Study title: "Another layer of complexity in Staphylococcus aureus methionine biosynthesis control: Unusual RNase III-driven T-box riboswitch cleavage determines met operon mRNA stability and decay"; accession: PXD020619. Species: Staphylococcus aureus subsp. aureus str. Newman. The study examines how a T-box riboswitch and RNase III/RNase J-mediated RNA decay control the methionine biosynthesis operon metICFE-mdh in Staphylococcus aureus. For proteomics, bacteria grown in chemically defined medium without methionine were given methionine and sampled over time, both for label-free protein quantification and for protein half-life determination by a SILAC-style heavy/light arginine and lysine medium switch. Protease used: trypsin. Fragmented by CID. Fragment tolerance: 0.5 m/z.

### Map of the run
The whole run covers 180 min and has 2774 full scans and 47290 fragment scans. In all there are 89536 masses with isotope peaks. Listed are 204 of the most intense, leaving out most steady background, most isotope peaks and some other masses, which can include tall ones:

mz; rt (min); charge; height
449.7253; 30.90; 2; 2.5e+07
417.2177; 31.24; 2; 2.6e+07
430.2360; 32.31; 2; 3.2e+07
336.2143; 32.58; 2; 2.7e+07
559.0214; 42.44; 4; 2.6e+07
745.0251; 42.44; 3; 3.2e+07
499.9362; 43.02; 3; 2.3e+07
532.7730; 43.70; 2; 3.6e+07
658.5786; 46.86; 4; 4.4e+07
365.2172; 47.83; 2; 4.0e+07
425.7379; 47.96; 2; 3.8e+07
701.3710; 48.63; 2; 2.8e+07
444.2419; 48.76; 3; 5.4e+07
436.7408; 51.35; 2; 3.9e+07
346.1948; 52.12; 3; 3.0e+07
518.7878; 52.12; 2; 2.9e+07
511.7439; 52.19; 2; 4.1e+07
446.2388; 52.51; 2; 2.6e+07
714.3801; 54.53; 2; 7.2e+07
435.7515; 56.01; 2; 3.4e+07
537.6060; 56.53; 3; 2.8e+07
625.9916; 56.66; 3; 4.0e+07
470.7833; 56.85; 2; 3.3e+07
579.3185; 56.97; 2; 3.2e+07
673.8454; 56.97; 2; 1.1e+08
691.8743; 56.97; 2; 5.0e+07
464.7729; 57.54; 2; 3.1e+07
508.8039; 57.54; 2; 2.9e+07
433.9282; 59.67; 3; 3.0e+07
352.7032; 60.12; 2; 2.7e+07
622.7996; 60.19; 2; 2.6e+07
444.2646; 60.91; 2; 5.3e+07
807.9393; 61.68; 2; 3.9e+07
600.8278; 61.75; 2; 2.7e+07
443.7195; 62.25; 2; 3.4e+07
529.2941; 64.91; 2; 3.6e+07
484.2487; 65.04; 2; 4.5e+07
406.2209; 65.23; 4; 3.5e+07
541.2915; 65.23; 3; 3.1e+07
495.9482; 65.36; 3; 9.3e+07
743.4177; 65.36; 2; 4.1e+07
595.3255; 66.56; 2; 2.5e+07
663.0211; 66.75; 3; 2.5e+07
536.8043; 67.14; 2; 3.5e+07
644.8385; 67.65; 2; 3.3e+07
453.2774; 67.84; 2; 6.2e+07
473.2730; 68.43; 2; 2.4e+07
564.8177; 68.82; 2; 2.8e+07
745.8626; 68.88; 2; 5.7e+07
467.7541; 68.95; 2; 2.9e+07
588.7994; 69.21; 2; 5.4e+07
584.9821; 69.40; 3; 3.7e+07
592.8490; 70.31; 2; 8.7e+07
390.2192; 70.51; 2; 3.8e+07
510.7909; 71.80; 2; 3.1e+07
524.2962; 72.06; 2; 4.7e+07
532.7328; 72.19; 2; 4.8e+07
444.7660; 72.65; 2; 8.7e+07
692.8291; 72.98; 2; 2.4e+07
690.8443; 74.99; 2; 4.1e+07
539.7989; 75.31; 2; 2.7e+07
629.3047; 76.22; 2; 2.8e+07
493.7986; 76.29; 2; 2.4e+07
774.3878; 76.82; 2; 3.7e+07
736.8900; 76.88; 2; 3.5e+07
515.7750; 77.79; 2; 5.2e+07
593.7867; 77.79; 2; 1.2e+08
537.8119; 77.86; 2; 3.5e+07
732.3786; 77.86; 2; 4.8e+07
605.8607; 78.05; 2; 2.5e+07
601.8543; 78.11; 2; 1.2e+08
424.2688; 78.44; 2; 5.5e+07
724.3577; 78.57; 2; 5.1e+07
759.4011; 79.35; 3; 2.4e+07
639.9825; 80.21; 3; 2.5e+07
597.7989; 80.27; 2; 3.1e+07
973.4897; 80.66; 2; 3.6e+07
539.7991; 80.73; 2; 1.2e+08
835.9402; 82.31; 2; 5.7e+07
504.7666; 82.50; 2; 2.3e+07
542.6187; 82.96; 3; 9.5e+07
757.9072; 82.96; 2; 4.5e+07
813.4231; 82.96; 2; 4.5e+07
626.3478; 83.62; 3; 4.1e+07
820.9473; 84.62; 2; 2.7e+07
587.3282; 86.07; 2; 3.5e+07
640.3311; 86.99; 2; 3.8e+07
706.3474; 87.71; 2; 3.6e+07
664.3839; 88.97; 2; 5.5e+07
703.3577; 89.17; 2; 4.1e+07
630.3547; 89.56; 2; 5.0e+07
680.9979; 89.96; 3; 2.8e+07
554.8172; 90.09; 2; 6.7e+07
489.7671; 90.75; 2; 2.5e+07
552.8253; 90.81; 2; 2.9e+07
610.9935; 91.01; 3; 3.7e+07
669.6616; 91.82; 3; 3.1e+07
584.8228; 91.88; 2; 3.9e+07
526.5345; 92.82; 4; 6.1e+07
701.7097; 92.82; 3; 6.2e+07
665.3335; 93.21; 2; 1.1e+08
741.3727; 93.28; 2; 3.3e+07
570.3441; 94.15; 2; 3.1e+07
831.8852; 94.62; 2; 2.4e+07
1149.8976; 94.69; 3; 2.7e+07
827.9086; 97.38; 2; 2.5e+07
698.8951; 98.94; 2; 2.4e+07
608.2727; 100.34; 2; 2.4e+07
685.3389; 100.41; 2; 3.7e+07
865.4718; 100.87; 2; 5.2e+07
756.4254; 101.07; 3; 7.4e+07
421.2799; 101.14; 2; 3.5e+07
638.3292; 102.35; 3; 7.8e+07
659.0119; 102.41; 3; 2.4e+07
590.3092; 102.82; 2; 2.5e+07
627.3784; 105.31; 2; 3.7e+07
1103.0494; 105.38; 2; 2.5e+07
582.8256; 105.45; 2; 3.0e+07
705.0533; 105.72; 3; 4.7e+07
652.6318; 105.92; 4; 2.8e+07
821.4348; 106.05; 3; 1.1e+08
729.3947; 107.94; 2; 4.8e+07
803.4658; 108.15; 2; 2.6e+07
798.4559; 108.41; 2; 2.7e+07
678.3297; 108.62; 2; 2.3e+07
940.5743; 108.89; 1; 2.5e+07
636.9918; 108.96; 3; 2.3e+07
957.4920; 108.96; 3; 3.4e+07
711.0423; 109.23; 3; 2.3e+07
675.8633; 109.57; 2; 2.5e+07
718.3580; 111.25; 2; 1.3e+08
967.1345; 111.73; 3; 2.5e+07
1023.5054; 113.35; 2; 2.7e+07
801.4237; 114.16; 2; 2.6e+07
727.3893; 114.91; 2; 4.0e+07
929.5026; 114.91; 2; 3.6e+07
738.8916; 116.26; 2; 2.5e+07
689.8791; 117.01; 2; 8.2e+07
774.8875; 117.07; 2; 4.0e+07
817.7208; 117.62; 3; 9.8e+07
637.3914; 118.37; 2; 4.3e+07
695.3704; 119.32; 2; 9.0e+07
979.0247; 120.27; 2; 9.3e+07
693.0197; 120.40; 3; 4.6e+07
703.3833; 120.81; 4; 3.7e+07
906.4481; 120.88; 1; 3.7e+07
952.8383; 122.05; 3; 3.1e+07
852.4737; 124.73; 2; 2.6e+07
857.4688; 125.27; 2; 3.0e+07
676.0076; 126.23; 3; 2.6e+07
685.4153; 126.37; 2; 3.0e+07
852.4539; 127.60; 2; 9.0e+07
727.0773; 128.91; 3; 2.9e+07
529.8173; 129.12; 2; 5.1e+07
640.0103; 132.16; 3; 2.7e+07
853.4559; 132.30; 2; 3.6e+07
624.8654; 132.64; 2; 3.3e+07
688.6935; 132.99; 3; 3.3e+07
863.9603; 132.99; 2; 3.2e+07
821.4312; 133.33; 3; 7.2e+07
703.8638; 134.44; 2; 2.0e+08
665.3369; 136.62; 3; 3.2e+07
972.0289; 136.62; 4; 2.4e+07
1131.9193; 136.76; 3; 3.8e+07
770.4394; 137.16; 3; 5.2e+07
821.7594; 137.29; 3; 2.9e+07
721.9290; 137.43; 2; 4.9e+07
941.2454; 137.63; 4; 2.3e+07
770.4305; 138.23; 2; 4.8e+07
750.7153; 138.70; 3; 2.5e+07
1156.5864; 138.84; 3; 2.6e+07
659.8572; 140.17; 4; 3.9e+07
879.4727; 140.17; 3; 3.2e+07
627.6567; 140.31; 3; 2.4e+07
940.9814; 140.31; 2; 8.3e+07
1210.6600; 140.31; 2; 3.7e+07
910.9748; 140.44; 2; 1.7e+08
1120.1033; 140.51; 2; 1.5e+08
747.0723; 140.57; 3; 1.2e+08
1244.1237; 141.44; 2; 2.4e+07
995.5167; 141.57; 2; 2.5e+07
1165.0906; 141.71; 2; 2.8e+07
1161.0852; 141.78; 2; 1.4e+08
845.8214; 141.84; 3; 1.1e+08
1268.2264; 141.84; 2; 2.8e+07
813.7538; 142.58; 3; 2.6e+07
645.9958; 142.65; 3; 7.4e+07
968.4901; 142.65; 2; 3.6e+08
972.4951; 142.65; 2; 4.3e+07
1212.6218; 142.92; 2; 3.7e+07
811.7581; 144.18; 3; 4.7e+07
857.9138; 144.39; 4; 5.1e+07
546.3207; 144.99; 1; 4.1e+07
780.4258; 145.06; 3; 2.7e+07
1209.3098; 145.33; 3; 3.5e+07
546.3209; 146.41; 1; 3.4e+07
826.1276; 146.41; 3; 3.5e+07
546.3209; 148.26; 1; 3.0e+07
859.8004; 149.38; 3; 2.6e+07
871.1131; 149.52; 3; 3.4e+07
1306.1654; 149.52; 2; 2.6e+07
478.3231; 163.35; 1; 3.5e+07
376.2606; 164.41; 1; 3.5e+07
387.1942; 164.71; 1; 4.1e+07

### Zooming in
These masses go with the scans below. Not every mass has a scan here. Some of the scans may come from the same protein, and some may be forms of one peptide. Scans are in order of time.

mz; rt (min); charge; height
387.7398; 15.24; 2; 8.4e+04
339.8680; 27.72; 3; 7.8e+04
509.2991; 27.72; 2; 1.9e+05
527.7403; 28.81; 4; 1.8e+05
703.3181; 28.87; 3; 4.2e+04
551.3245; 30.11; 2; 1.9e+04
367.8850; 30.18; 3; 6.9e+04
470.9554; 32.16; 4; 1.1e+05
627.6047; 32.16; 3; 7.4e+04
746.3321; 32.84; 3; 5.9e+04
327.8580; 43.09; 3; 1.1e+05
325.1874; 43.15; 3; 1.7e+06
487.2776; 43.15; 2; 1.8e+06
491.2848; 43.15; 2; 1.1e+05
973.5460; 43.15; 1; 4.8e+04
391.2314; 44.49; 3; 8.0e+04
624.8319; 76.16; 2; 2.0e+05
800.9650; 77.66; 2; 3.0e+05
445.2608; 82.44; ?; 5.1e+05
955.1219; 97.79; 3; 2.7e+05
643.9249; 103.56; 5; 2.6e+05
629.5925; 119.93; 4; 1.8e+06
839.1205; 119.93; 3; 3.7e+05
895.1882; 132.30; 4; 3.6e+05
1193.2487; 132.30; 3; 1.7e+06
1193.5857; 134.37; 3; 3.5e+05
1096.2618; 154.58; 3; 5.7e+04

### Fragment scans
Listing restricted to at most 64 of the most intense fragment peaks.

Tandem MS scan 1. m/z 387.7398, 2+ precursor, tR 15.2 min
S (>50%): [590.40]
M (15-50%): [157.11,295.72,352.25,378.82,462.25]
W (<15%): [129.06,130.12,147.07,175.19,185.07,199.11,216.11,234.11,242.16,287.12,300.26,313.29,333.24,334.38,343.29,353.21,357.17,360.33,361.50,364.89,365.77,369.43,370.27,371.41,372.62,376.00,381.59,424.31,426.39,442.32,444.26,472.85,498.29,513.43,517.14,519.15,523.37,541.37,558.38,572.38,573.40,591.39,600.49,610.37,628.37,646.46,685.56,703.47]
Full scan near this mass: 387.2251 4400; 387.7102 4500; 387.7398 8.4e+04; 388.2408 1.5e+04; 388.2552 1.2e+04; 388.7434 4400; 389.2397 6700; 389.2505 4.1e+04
Peak assignments:
  147.07 y_1+ +K
  234.11 y_2+ +S
  333.24 y_3+ +V
  462.25 y_4+ +E
  590.40 y_5+ +K
  295.72 y_5++
  703.47 y_6+ +L
  352.25 y_6++
  185.07 b_2+ +AL
  313.29 b_3+ +K
  442.32 b_4+ +E
  541.37 b_5+ +V
  628.37 b_6+ +S
  129.06 y_1-H2O+
  216.11 y_2-H2O+
  444.26 y_4-H2O+
  572.38 y_5-H2O+
  424.31 b_4-H2O+
  610.37 b_6-H2O+
  157.11 a_2+
  378.82 precursor-H2O++
  591.39 y_5+ M+1
Call: ALKEVSK - confident
Source protein: Universal stress protein family protein (NWMN_1600, A0A0H3K8R0)

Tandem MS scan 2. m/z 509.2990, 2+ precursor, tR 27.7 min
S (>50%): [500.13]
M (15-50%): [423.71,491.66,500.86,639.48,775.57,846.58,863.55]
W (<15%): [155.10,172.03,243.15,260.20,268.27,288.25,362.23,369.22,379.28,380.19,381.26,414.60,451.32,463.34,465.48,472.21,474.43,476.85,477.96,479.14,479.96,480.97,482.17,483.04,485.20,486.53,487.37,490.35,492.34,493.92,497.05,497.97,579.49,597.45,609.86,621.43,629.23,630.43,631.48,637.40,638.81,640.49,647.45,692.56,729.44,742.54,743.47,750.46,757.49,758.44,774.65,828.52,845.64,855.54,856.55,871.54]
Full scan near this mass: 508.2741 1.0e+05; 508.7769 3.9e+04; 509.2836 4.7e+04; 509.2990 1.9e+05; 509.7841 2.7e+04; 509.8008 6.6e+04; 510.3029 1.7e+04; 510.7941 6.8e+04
Peak assignments:
  268.27 y_2+ +LK(+8.01)
  639.48 y_5+ +EEL
  775.57 y_6+ +K(+8.01)
  846.58 y_7+ +A
  480.97 y_8++ +N
  243.15 b_3+ +GNA
  379.28 b_4+ +K(+8.01)
  637.40 b_6+ +EE
  750.46 b_7+ +L
  863.55 b_8+ +L
  492.34 y_4-H2O+
  621.43 y_5-H2O+
  757.49 y_6-H2O+
  828.52 y_7-H2O+
  362.23 b_4-NH3+
  490.35 b_5-H2O+
  500.13 precursor-H2O++
  640.49 y_5+ M+1
Call: GNAK(+8.01)EELLK(+8.01) - confident
Source protein: Universal stress protein family protein (NWMN_1600, A0A0H3K8R0)

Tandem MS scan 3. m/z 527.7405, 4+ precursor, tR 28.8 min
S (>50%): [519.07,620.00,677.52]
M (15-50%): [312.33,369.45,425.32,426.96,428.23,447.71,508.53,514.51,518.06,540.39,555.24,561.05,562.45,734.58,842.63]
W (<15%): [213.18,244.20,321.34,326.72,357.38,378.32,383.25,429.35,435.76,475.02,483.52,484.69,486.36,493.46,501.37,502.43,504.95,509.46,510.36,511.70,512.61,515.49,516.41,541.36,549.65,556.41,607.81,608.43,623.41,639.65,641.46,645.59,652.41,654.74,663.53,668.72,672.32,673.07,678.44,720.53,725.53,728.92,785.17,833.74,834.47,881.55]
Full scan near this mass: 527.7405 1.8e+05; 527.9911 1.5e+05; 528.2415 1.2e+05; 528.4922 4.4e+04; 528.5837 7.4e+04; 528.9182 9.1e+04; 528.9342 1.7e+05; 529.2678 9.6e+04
Peak assignments:
  312.33 y_2+ +HR
  425.32 y_3+ +I
  213.18 y_3++
  540.39 y_4+ +D
  641.46 y_5+ +T
  321.34 y_5++
  378.32 y_6++ +N
  435.76 y_7++ +D
  493.46 y_8++ +D
  607.81 y_10++ +ND
  672.32 y_11++ +E
  728.92 y_12++ +L
  428.23 b_4+
  652.41 b_6+ +SH
  326.72 b_6++
  383.25 b_7++ +L
  504.95 b_9++ +EN
  562.45 b_10++ +D
  620.00 b_11++ +D
  677.52 b_12++ +D
  734.58 b_13++ +N
  842.63 b_15++ +TD
  623.41 y_5-H2O+
  725.53 b_13-H2O++
  429.35 b_4+ M+1
  541.36 y_4+ M+1
Call: ARAESHLENDDDNTDIHR - confident
Source protein: ATP synthase epsilon chain (atpC, A6QIU6)

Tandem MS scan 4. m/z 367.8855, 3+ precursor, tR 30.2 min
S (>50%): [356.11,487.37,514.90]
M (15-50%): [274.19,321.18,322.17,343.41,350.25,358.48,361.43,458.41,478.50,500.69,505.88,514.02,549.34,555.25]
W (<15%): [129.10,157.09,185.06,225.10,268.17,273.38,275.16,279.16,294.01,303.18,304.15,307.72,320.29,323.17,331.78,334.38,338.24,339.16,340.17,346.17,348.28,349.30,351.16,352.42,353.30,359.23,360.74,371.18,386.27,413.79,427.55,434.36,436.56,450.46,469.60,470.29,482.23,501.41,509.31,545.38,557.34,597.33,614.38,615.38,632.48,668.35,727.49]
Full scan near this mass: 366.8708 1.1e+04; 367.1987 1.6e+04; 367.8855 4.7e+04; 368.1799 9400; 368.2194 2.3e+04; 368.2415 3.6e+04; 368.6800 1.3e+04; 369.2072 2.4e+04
Peak assignments:
  371.18 y_3+ +SHK
  470.29 y_4+ +V
  557.34 y_5+ +S
  279.16 y_5++
  614.38 y_6+ +G
  727.49 y_7+ +L
  413.79 y_8++ +V
  487.37 y_9++ +F
  545.38 b_5+
  273.38 b_5++
  632.48 b_6+ +S
  129.10 y_1-H2O+
  307.72 y_6++ or b_6-H2O++
  478.50 b_9++ or y_9-H2O++
Call: KFVLGSVSHK - confident
Source protein: Universal stress protein family protein (NWMN_1600, A0A0H3K8R0)

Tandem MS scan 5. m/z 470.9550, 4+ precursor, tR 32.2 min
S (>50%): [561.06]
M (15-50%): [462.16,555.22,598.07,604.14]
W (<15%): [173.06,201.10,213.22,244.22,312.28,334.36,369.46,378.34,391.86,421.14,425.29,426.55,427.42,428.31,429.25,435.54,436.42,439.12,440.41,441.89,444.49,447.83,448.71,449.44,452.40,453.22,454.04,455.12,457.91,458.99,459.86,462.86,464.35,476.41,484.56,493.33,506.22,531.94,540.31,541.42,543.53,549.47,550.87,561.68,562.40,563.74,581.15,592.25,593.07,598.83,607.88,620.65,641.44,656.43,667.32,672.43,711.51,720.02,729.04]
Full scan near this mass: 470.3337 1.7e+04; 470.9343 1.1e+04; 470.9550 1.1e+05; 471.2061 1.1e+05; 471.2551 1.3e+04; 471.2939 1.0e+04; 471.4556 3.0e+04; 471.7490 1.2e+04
Compared with scan 3, the neutral mass is about 227.14 Da lighter. Shared peaks include scan 3's y_2+, y_4+, y_5+, y_8++ and y_10++. Moved by the same mass: scan 3's b_4+ to 201.10 (b_2+ here).
Peak assignments:
  312.28 y_2+ +HR
  540.31 y_4+ +DI
  641.44 y_5+ +T
  493.33 y_8++ +DDN
  550.87 y_9++ +D
  607.88 y_10++ +N
  561.06 y_14+++
  604.14 y_15+++ +E
  201.10 b_2+ +AE
  667.32 b_6+
  598.07 y_15-H2O+++
Call: AESHLENDDDNTDIHR - confident
Source protein: ATP synthase epsilon chain (atpC, A6QIU6)

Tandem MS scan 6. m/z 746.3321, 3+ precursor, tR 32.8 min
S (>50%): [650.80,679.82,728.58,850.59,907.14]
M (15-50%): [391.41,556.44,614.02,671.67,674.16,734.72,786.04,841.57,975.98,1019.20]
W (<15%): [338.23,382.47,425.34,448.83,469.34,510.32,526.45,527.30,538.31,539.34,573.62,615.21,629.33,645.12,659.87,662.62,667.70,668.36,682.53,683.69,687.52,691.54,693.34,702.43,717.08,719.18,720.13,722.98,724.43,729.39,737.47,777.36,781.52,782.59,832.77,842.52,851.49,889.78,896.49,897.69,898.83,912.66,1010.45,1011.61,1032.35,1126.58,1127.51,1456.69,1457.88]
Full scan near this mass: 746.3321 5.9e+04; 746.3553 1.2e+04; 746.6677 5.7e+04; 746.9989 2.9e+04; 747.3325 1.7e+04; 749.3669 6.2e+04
Peak assignments:
  668.36 y_5+
  556.44 y_9++
  614.02 y_10++ +D
  850.59 y_14++
  907.14 y_15++ +L
  650.80 y_16+++ +H
  1019.20 y_17++ +S
  679.82 y_17+++
  425.34 b_4+
  538.31 b_5+ +L
  1011.61 b_9+
  1126.58 b_10+ +D
  1032.35 b_18++
  841.57 y_14-H2O++
  510.32 a_5+
  391.41 b_7++ or y_6++
  671.67 y_11++ or b_12++
  720.13 b_13-H2O++ or y_12-H2O++
  728.58 b_13++ or y_12++
  896.49 y_7+ or b_8+
  1127.51 b_10+ M+1
Call: AESHLENDDDNTDIHRAER - confident
Source protein: ATP synthase epsilon chain (atpC, A6QIU6)

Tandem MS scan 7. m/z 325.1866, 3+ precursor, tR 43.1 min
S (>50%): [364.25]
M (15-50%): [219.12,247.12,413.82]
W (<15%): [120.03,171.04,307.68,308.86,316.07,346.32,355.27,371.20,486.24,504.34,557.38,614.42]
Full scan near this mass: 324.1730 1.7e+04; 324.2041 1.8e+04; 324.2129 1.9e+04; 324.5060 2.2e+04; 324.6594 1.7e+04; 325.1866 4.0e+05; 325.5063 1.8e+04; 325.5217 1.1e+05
Compared with scan 4, this peptide measures about 128.10 Da lighter. The peaks in common include that scan's y_3+, y_5+, y_6+ and y_8++. Shifted by that mass: scan 4's b_6+ to 504.34 (b_5+ here).
Peak assignments:
  371.20 y_3+ +SHK
  557.38 y_5+ +SV
  614.42 y_6+ +G
  307.68 y_6++
  364.25 y_7++ +L
  413.82 y_8++ +V
  247.12 b_2+ +FV
  504.34 b_5+ +LGS
  355.27 y_7-H2O++
  219.12 a_2+
Call: FVLGSVSHK - confident
Source protein: Universal stress protein family protein (NWMN_1600, A0A0H3K8R0)

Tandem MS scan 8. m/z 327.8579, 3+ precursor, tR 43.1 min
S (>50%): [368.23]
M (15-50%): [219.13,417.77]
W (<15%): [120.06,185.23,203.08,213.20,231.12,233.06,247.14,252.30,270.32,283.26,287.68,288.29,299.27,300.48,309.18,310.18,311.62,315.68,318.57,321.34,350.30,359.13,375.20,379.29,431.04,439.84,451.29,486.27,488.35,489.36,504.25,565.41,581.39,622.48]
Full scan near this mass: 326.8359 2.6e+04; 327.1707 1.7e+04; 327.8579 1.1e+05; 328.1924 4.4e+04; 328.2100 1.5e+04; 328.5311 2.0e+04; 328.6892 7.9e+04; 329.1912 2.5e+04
Relative to scan 7, this peptide measures about 8.01 Da heavier. Shared peaks include scan 7's b_2+. Shifted by that mass, divided by the ion's charge: that scan's y_3+ to 379.29, y_6+ to 622.48, y_6++ to 311.62, y_7++ to 368.23, y_8++ to 417.77.
Peak assignments:
  379.29 y_3+ +SHK(+8.01)
  622.48 y_6+ +GSV
  311.62 y_6++
  368.23 y_7++ +L
  417.77 y_8++ +V
  247.14 b_2+ +FV
  359.13 y_7-H2O++
  219.13 a_2+
Call: FVLGSVSHK(+8.01) - confident
Source protein: Universal stress protein family protein (NWMN_1600, A0A0H3K8R0)

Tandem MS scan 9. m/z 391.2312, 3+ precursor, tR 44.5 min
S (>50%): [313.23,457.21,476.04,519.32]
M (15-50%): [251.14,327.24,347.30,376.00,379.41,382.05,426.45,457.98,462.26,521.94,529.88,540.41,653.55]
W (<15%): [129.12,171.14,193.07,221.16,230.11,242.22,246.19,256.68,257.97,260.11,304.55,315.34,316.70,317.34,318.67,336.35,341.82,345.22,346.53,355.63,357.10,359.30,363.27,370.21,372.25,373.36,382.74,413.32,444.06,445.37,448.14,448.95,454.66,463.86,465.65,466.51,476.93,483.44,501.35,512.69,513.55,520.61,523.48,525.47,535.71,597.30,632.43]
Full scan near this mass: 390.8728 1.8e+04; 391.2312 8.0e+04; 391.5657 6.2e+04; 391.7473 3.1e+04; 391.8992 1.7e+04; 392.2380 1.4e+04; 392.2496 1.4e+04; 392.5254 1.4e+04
Peak assignments:
  246.19 y_2+ +AR
  347.30 y_3+ +T
  462.26 y_4+ +D
  519.32 y_5+ +G
  632.43 y_6+ +L
  316.70 y_6++
  345.22 y_7++ +G
  529.88 y_10++ +KQL
  242.22 b_2+ +LK
  370.21 b_3+ +Q
  483.44 b_4+ +L
  540.41 b_5+ +G
  653.55 b_6+ +L
  327.24 b_6++
  413.32 b_8++ +GD
  463.86 b_9++ +T
  501.35 y_5-H2O+
Call: LKQLGLGDTAR - confident
Source protein: Putative pyruvate, phosphate dikinase regulatory protein (NWMN_1466, A6QHA6) (or a close relative)

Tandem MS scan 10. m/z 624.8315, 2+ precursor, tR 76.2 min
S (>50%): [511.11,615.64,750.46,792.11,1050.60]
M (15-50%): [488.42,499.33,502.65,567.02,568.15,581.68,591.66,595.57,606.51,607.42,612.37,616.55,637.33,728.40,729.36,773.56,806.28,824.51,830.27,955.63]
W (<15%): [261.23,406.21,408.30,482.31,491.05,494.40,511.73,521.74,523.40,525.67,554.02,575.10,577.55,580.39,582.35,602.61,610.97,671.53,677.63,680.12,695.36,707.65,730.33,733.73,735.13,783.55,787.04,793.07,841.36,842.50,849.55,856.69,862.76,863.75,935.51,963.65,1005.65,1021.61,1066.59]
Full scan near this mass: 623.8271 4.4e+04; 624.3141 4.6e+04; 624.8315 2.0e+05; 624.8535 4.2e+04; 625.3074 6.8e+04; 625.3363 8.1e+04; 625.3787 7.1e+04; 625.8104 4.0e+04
Peak assignments:
  261.23 y_2+ +NK
  408.30 y_3+ +F
  523.40 y_4+ +D
  637.33 y_5+ +N
  750.46 y_6+ +L
  849.55 y_7+ +V
  963.65 y_8+ +N
  1050.60 y_9+ +S
  499.33 b_5+
  612.37 b_6+ +L
  841.36 b_8+ +ND
  824.51 b_8-NH3+
  482.31 b_5-NH3+ or y_8++
  615.64 precursor-H2O++
Call: VVSNVLNDFNK - confident
Source protein: Type VII secretion system accessory factor EsaA (esaA, P0C049)

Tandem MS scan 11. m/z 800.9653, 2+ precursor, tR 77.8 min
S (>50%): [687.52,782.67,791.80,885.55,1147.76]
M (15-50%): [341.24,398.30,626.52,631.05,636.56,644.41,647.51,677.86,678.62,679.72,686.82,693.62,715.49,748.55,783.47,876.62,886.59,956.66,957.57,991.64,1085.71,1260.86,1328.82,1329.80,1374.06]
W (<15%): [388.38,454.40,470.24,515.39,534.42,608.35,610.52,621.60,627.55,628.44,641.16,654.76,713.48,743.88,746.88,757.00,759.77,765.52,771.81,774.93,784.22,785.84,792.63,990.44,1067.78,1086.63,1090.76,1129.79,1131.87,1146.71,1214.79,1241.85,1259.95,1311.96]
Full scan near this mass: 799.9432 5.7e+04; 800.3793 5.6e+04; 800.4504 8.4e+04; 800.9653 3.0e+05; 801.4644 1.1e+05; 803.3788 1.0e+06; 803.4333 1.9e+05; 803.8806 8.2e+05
Peak assignments:
  398.30 y_3+ +NEK(+8.01)
  534.42 y_4+ +K(+8.01)
  647.51 y_5+ +L
  876.62 y_7+ +TQ
  991.64 y_8+ +D
  1090.76 y_9+ +V
  1147.76 y_10+ +G
  1260.86 y_11+ +L
  631.05 y_11++
  687.52 y_12++ +L
  341.24 b_3+ +NIL
  454.40 b_4+ +L
  610.52 b_6+ +GV
  1067.78 b_10+
  791.80 precursor-H2O++
Call: NILLGVDTQLK(+8.01)NEK(+8.01) - confident
Source protein: Universal stress protein family protein (NWMN_1600, A0A0H3K8R0)

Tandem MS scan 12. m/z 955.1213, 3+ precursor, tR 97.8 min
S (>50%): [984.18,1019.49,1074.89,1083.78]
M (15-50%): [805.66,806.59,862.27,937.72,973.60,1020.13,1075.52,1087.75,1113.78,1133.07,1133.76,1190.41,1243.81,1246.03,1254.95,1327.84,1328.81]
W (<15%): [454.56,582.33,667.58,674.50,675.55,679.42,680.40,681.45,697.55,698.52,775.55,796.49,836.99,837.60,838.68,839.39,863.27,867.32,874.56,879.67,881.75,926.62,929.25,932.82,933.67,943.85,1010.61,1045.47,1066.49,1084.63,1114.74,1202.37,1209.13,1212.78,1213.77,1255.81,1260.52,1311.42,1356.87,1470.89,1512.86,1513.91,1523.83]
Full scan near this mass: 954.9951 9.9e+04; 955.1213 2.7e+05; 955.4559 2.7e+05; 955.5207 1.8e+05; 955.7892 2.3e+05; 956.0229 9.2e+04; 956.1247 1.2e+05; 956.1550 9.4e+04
Peak assignments:
  1066.49 y_8+
  1512.86 y_12+
  805.66 y_13++ +P
  862.27 y_14++ +L
  926.62 y_15++ +E
  984.18 y_16++ +D
  1019.49 y_17++ +A
  1083.78 y_18++ +Q
  1133.07 y_19++ +V
  1190.41 y_20++ +N
  1254.95 y_21++ +E
  836.99 y_21+++
  1311.42 y_22++ +I
  874.56 y_22+++
  698.52 b_6+
  796.49 y_13-H2O++
  1010.61 y_17-H2O++
  582.33 b_5-NH3+
  667.58 b_12-H2O++
  680.40 b_6-H2O+ or y_17+++
  1246.03 y_21-NH3++ or y_21-H2O++
  1513.91 y_12+ M+1
Call: EIIENVQADELPTEESDDLKEYQR - probable
Source protein: Dynamin N-terminal domain-containing protein (NWMN_1351, A0A0H3KGG7)

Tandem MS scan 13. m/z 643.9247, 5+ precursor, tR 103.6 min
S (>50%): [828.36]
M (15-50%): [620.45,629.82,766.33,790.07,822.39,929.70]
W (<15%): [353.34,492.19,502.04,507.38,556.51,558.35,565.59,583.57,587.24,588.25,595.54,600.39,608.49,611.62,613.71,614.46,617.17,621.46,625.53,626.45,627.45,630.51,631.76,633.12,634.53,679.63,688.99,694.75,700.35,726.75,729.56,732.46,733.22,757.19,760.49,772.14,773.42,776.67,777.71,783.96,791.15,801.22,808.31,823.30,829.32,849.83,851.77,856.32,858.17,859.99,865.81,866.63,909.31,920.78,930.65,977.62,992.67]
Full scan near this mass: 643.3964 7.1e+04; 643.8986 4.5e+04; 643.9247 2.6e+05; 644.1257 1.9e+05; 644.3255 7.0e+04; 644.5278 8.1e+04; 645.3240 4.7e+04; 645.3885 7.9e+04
Peak assignments:
  773.42 y_6+
  629.82 y_10++
  679.63 y_11++ +V
  977.62 y_16++
  732.46 y_18+++ +LQ
  766.33 y_19+++ +T
  790.07 y_20+++ +A
  828.36 y_21+++ +D
  865.81 y_22+++ +I
  507.38 b_4+
  620.45 b_5+ +L
  929.70 b_16++
  621.46 b_5+ M+1
Call: LQHQLIDATLQHTDNEVEEQVYHLNAR via the M+1 peak - probable
Source protein: Dynamin N-terminal domain-containing protein (NWMN_1351, A0A0H3KGG7)

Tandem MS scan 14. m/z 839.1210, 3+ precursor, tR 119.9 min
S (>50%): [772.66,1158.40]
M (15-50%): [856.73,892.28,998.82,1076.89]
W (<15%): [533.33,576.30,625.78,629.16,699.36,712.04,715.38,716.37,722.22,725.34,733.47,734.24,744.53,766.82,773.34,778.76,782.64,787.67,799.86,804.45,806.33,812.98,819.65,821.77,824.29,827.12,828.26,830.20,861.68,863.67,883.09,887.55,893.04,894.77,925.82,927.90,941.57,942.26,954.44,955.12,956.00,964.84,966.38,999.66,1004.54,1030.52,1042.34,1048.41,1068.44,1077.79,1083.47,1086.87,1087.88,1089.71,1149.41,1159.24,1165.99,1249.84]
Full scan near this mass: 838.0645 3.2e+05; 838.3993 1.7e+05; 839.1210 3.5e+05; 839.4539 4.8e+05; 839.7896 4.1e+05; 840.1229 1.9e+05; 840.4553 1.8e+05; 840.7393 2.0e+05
Peak assignments:
  856.73 y_15++
  892.28 y_16++ +A
  998.82 y_18++ +NV
  1048.41 y_19++ +V
  1076.89 y_20++ +G
  1158.40 y_21++ +Y
  772.66 y_21+++
  733.47 b_7+
  804.45 b_8+ +A
  533.33 y_4-NH3+
  941.57 y_17++ or y_8-NH3+
Call: TVYGVNVAGVLWGIQAAHEQFKK - confident
Source protein: Diacetyl reductase [(S)-acetoin forming] (butA, P66775)

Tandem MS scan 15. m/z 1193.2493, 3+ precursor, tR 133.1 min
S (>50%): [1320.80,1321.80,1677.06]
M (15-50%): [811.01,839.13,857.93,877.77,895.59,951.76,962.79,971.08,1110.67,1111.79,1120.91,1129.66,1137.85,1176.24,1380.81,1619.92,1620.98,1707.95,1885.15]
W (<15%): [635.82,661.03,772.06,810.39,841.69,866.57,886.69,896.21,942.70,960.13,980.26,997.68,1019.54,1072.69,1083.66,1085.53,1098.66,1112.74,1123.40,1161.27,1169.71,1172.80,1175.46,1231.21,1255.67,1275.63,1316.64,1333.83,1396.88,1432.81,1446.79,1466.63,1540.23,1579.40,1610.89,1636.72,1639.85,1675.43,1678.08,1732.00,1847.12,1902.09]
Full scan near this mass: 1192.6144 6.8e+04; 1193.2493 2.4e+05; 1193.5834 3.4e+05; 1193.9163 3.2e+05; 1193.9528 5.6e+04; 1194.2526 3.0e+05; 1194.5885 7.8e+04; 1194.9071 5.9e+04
Peak assignments:
  1110.67 y_9+
  1320.80 y_11+ +PI
  661.03 y_11++
  1619.92 y_14+ +PTT
  1677.06 y_15+ +G
  839.13 y_15++
  1847.12 y_17+ +GL
  1123.40 y_21++
  1466.63 y_27++
  1540.23 y_28++ +F
  1432.81 b_13+
  1732.00 b_16+ +NNA
  866.57 b_16++
  1902.09 b_18+ +GL
  951.76 b_18++
  980.26 b_19++ +G
  1129.66 b_22++ +PTT
  1085.53 b_10-H2O+
  1316.64 b_12-NH3+
  942.70 b_18-H2O++
  971.08 b_19-H2O++
  1019.54 b_20-H2O++
  1333.83 b_12+ or b_26-H2O++
  1321.80 y_11+ M+1
  1620.98 y_14+ M+1
  1678.08 y_15+ M+1
Call: QTAAQFGDFHVMVNNAGLGPTTPIDTITEEQFK - probable
Source protein: Diacetyl reductase [(S)-acetoin forming] (butA, P66775)

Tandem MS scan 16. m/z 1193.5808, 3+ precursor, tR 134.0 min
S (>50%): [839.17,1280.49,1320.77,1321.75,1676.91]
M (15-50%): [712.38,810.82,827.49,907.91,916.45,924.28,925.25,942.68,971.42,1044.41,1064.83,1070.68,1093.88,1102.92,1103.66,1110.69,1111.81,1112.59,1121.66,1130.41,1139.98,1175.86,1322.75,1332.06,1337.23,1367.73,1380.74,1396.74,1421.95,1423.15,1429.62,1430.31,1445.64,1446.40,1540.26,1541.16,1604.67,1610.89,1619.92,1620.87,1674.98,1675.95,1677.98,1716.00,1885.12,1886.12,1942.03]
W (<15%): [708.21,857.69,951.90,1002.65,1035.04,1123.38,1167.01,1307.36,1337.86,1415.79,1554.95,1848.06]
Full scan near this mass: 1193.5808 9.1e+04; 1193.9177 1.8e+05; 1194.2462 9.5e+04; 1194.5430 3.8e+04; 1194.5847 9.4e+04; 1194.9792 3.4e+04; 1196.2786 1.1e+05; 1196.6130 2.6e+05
Peak assignments:
  1110.69 y_9+
  1320.77 y_11+ +PI
  1421.95 y_12+ +T
  1619.92 y_14+ +PT
  1676.91 y_15+ +G
  839.17 y_15++
  924.28 y_17++ +GL
  1307.36 y_24++
  1380.74 y_25++ +F
  1540.26 y_28++ +FGD
  1604.67 y_29++ +Q
  1093.88 y_30+++ +A
  1103.66 b_10+
  951.90 b_18++
  1130.41 b_22++
  1415.79 b_13-NH3+
  1111.81 y_9+ M+1
  1321.75 y_11+ M+1
  1620.87 y_14+ M+1
  1677.98 y_15+ M+1
Call: QTAAQFGDFHVMVNN(+0.98)AGLGPTTPIDTITEEQFK - unlikely / QTAAQFGDFHVMVN(+0.98)NAGLGPTTPIDTITEEQFK - unlikely / QTAAQFGDFHVMVNNAGLGPTTPIDTITEEQFK via the M+1 peak - unlikely
Source protein: Diacetyl reductase [(S)-acetoin forming] (butA, P66775), if the peptide is right

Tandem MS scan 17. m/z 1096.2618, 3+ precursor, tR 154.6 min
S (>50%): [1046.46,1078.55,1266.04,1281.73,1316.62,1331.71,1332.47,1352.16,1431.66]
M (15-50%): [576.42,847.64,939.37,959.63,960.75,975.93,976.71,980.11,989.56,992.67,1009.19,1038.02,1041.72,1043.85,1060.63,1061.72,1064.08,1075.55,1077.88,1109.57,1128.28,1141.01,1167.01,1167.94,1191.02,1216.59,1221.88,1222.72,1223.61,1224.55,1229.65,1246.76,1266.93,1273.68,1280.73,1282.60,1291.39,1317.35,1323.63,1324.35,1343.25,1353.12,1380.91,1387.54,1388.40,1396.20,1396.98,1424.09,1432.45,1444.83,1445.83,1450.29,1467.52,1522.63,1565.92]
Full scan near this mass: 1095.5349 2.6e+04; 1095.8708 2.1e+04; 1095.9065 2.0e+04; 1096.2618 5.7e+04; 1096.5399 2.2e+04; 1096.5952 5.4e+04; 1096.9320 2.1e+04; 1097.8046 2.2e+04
Peak assignments: none made
Call: unknown

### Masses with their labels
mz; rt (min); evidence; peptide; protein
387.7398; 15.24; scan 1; ALKEVSK; Universal stress protein family protein (A0A0H3K8R0)
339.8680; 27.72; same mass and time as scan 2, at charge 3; GNAK(+8.01)EELLK(+8.01); Universal stress protein family protein (A0A0H3K8R0)
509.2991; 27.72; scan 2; GNAK(+8.01)EELLK(+8.01); Universal stress protein family protein (A0A0H3K8R0)
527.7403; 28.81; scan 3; ARAESHLENDDDNTDIHR; atpC
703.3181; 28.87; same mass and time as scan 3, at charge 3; ARAESHLENDDDNTDIHR; atpC
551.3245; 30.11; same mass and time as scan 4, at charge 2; KFVLGSVSHK; Universal stress protein family protein (A0A0H3K8R0)
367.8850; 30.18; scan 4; KFVLGSVSHK; Universal stress protein family protein (A0A0H3K8R0)
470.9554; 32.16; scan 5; AESHLENDDDNTDIHR; atpC
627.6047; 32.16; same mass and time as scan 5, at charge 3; AESHLENDDDNTDIHR; atpC
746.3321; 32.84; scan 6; AESHLENDDDNTDIHRAER; atpC
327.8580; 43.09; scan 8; FVLGSVSHK(+8.01); Universal stress protein family protein (A0A0H3K8R0)
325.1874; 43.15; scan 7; FVLGSVSHK; Universal stress protein family protein (A0A0H3K8R0)
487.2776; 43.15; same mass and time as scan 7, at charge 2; FVLGSVSHK; Universal stress protein family protein (A0A0H3K8R0)
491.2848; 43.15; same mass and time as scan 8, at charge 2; FVLGSVSHK(+8.01); Universal stress protein family protein (A0A0H3K8R0)
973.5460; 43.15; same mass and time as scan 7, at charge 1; FVLGSVSHK; Universal stress protein family protein (A0A0H3K8R0)
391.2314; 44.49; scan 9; LKQLGLGDTAR; NWMN_1466 (or a close relative)
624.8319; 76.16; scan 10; VVSNVLNDFNK; esaA
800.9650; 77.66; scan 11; NILLGVDTQLK(+8.01)NEK(+8.01); Universal stress protein family protein (A0A0H3K8R0)
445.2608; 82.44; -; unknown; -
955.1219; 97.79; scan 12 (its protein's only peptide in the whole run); EIIENVQADELPTEESDDLKEYQR; Dynamin N-terminal domain-containing protein (A0A0H3KGG7) (rests on one peptide)
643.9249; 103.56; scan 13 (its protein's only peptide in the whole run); LQHQLIDATLQHTDNEVEEQVYHLNAR via the M+1 peak; Dynamin N-terminal domain-containing protein (A0A0H3KGG7) (rests on one peptide)
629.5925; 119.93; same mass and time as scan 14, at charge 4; TVYGVNVAGVLWGIQAAHEQFKK; butA
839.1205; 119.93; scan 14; TVYGVNVAGVLWGIQAAHEQFKK; butA
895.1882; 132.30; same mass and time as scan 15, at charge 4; QTAAQFGDFHVMVNNAGLGPTTPIDTITEEQFK; butA
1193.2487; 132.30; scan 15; QTAAQFGDFHVMVNNAGLGPTTPIDTITEEQFK; butA
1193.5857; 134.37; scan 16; QTAAQFGDFHVMVNN(+0.98)AGLGPTTPIDTITEEQFK (only a guess); butA, if the peptide is right
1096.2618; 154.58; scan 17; unknown; -

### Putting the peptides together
- Scans 1, 2, 4, 7, 8 and 11: 5 peptides of Universal stress protein family protein (NWMN_1600, A0A0H3K8R0). These scans cover residues 4-24, 85-93 and 115-124 of its 137 residues.
- Scans 3, 5 and 6: 3 peptides of ATP synthase epsilon chain (atpC, A6QIU6). These scans cover residues 99-119 of its 134 residues.
- Scans 12 and 13: 2 peptides of Dynamin N-terminal domain-containing protein (NWMN_1351, A0A0H3KGG7). These scans cover residues 468-491 and 919-945 of its 1146 residues.
- Scans 14 and 15: 2 peptides of Diacetyl reductase [(S)-acetoin forming] (butA, P66775). These scans cover residues 74-129 of its 258 residues. Scan 16 may belong here too.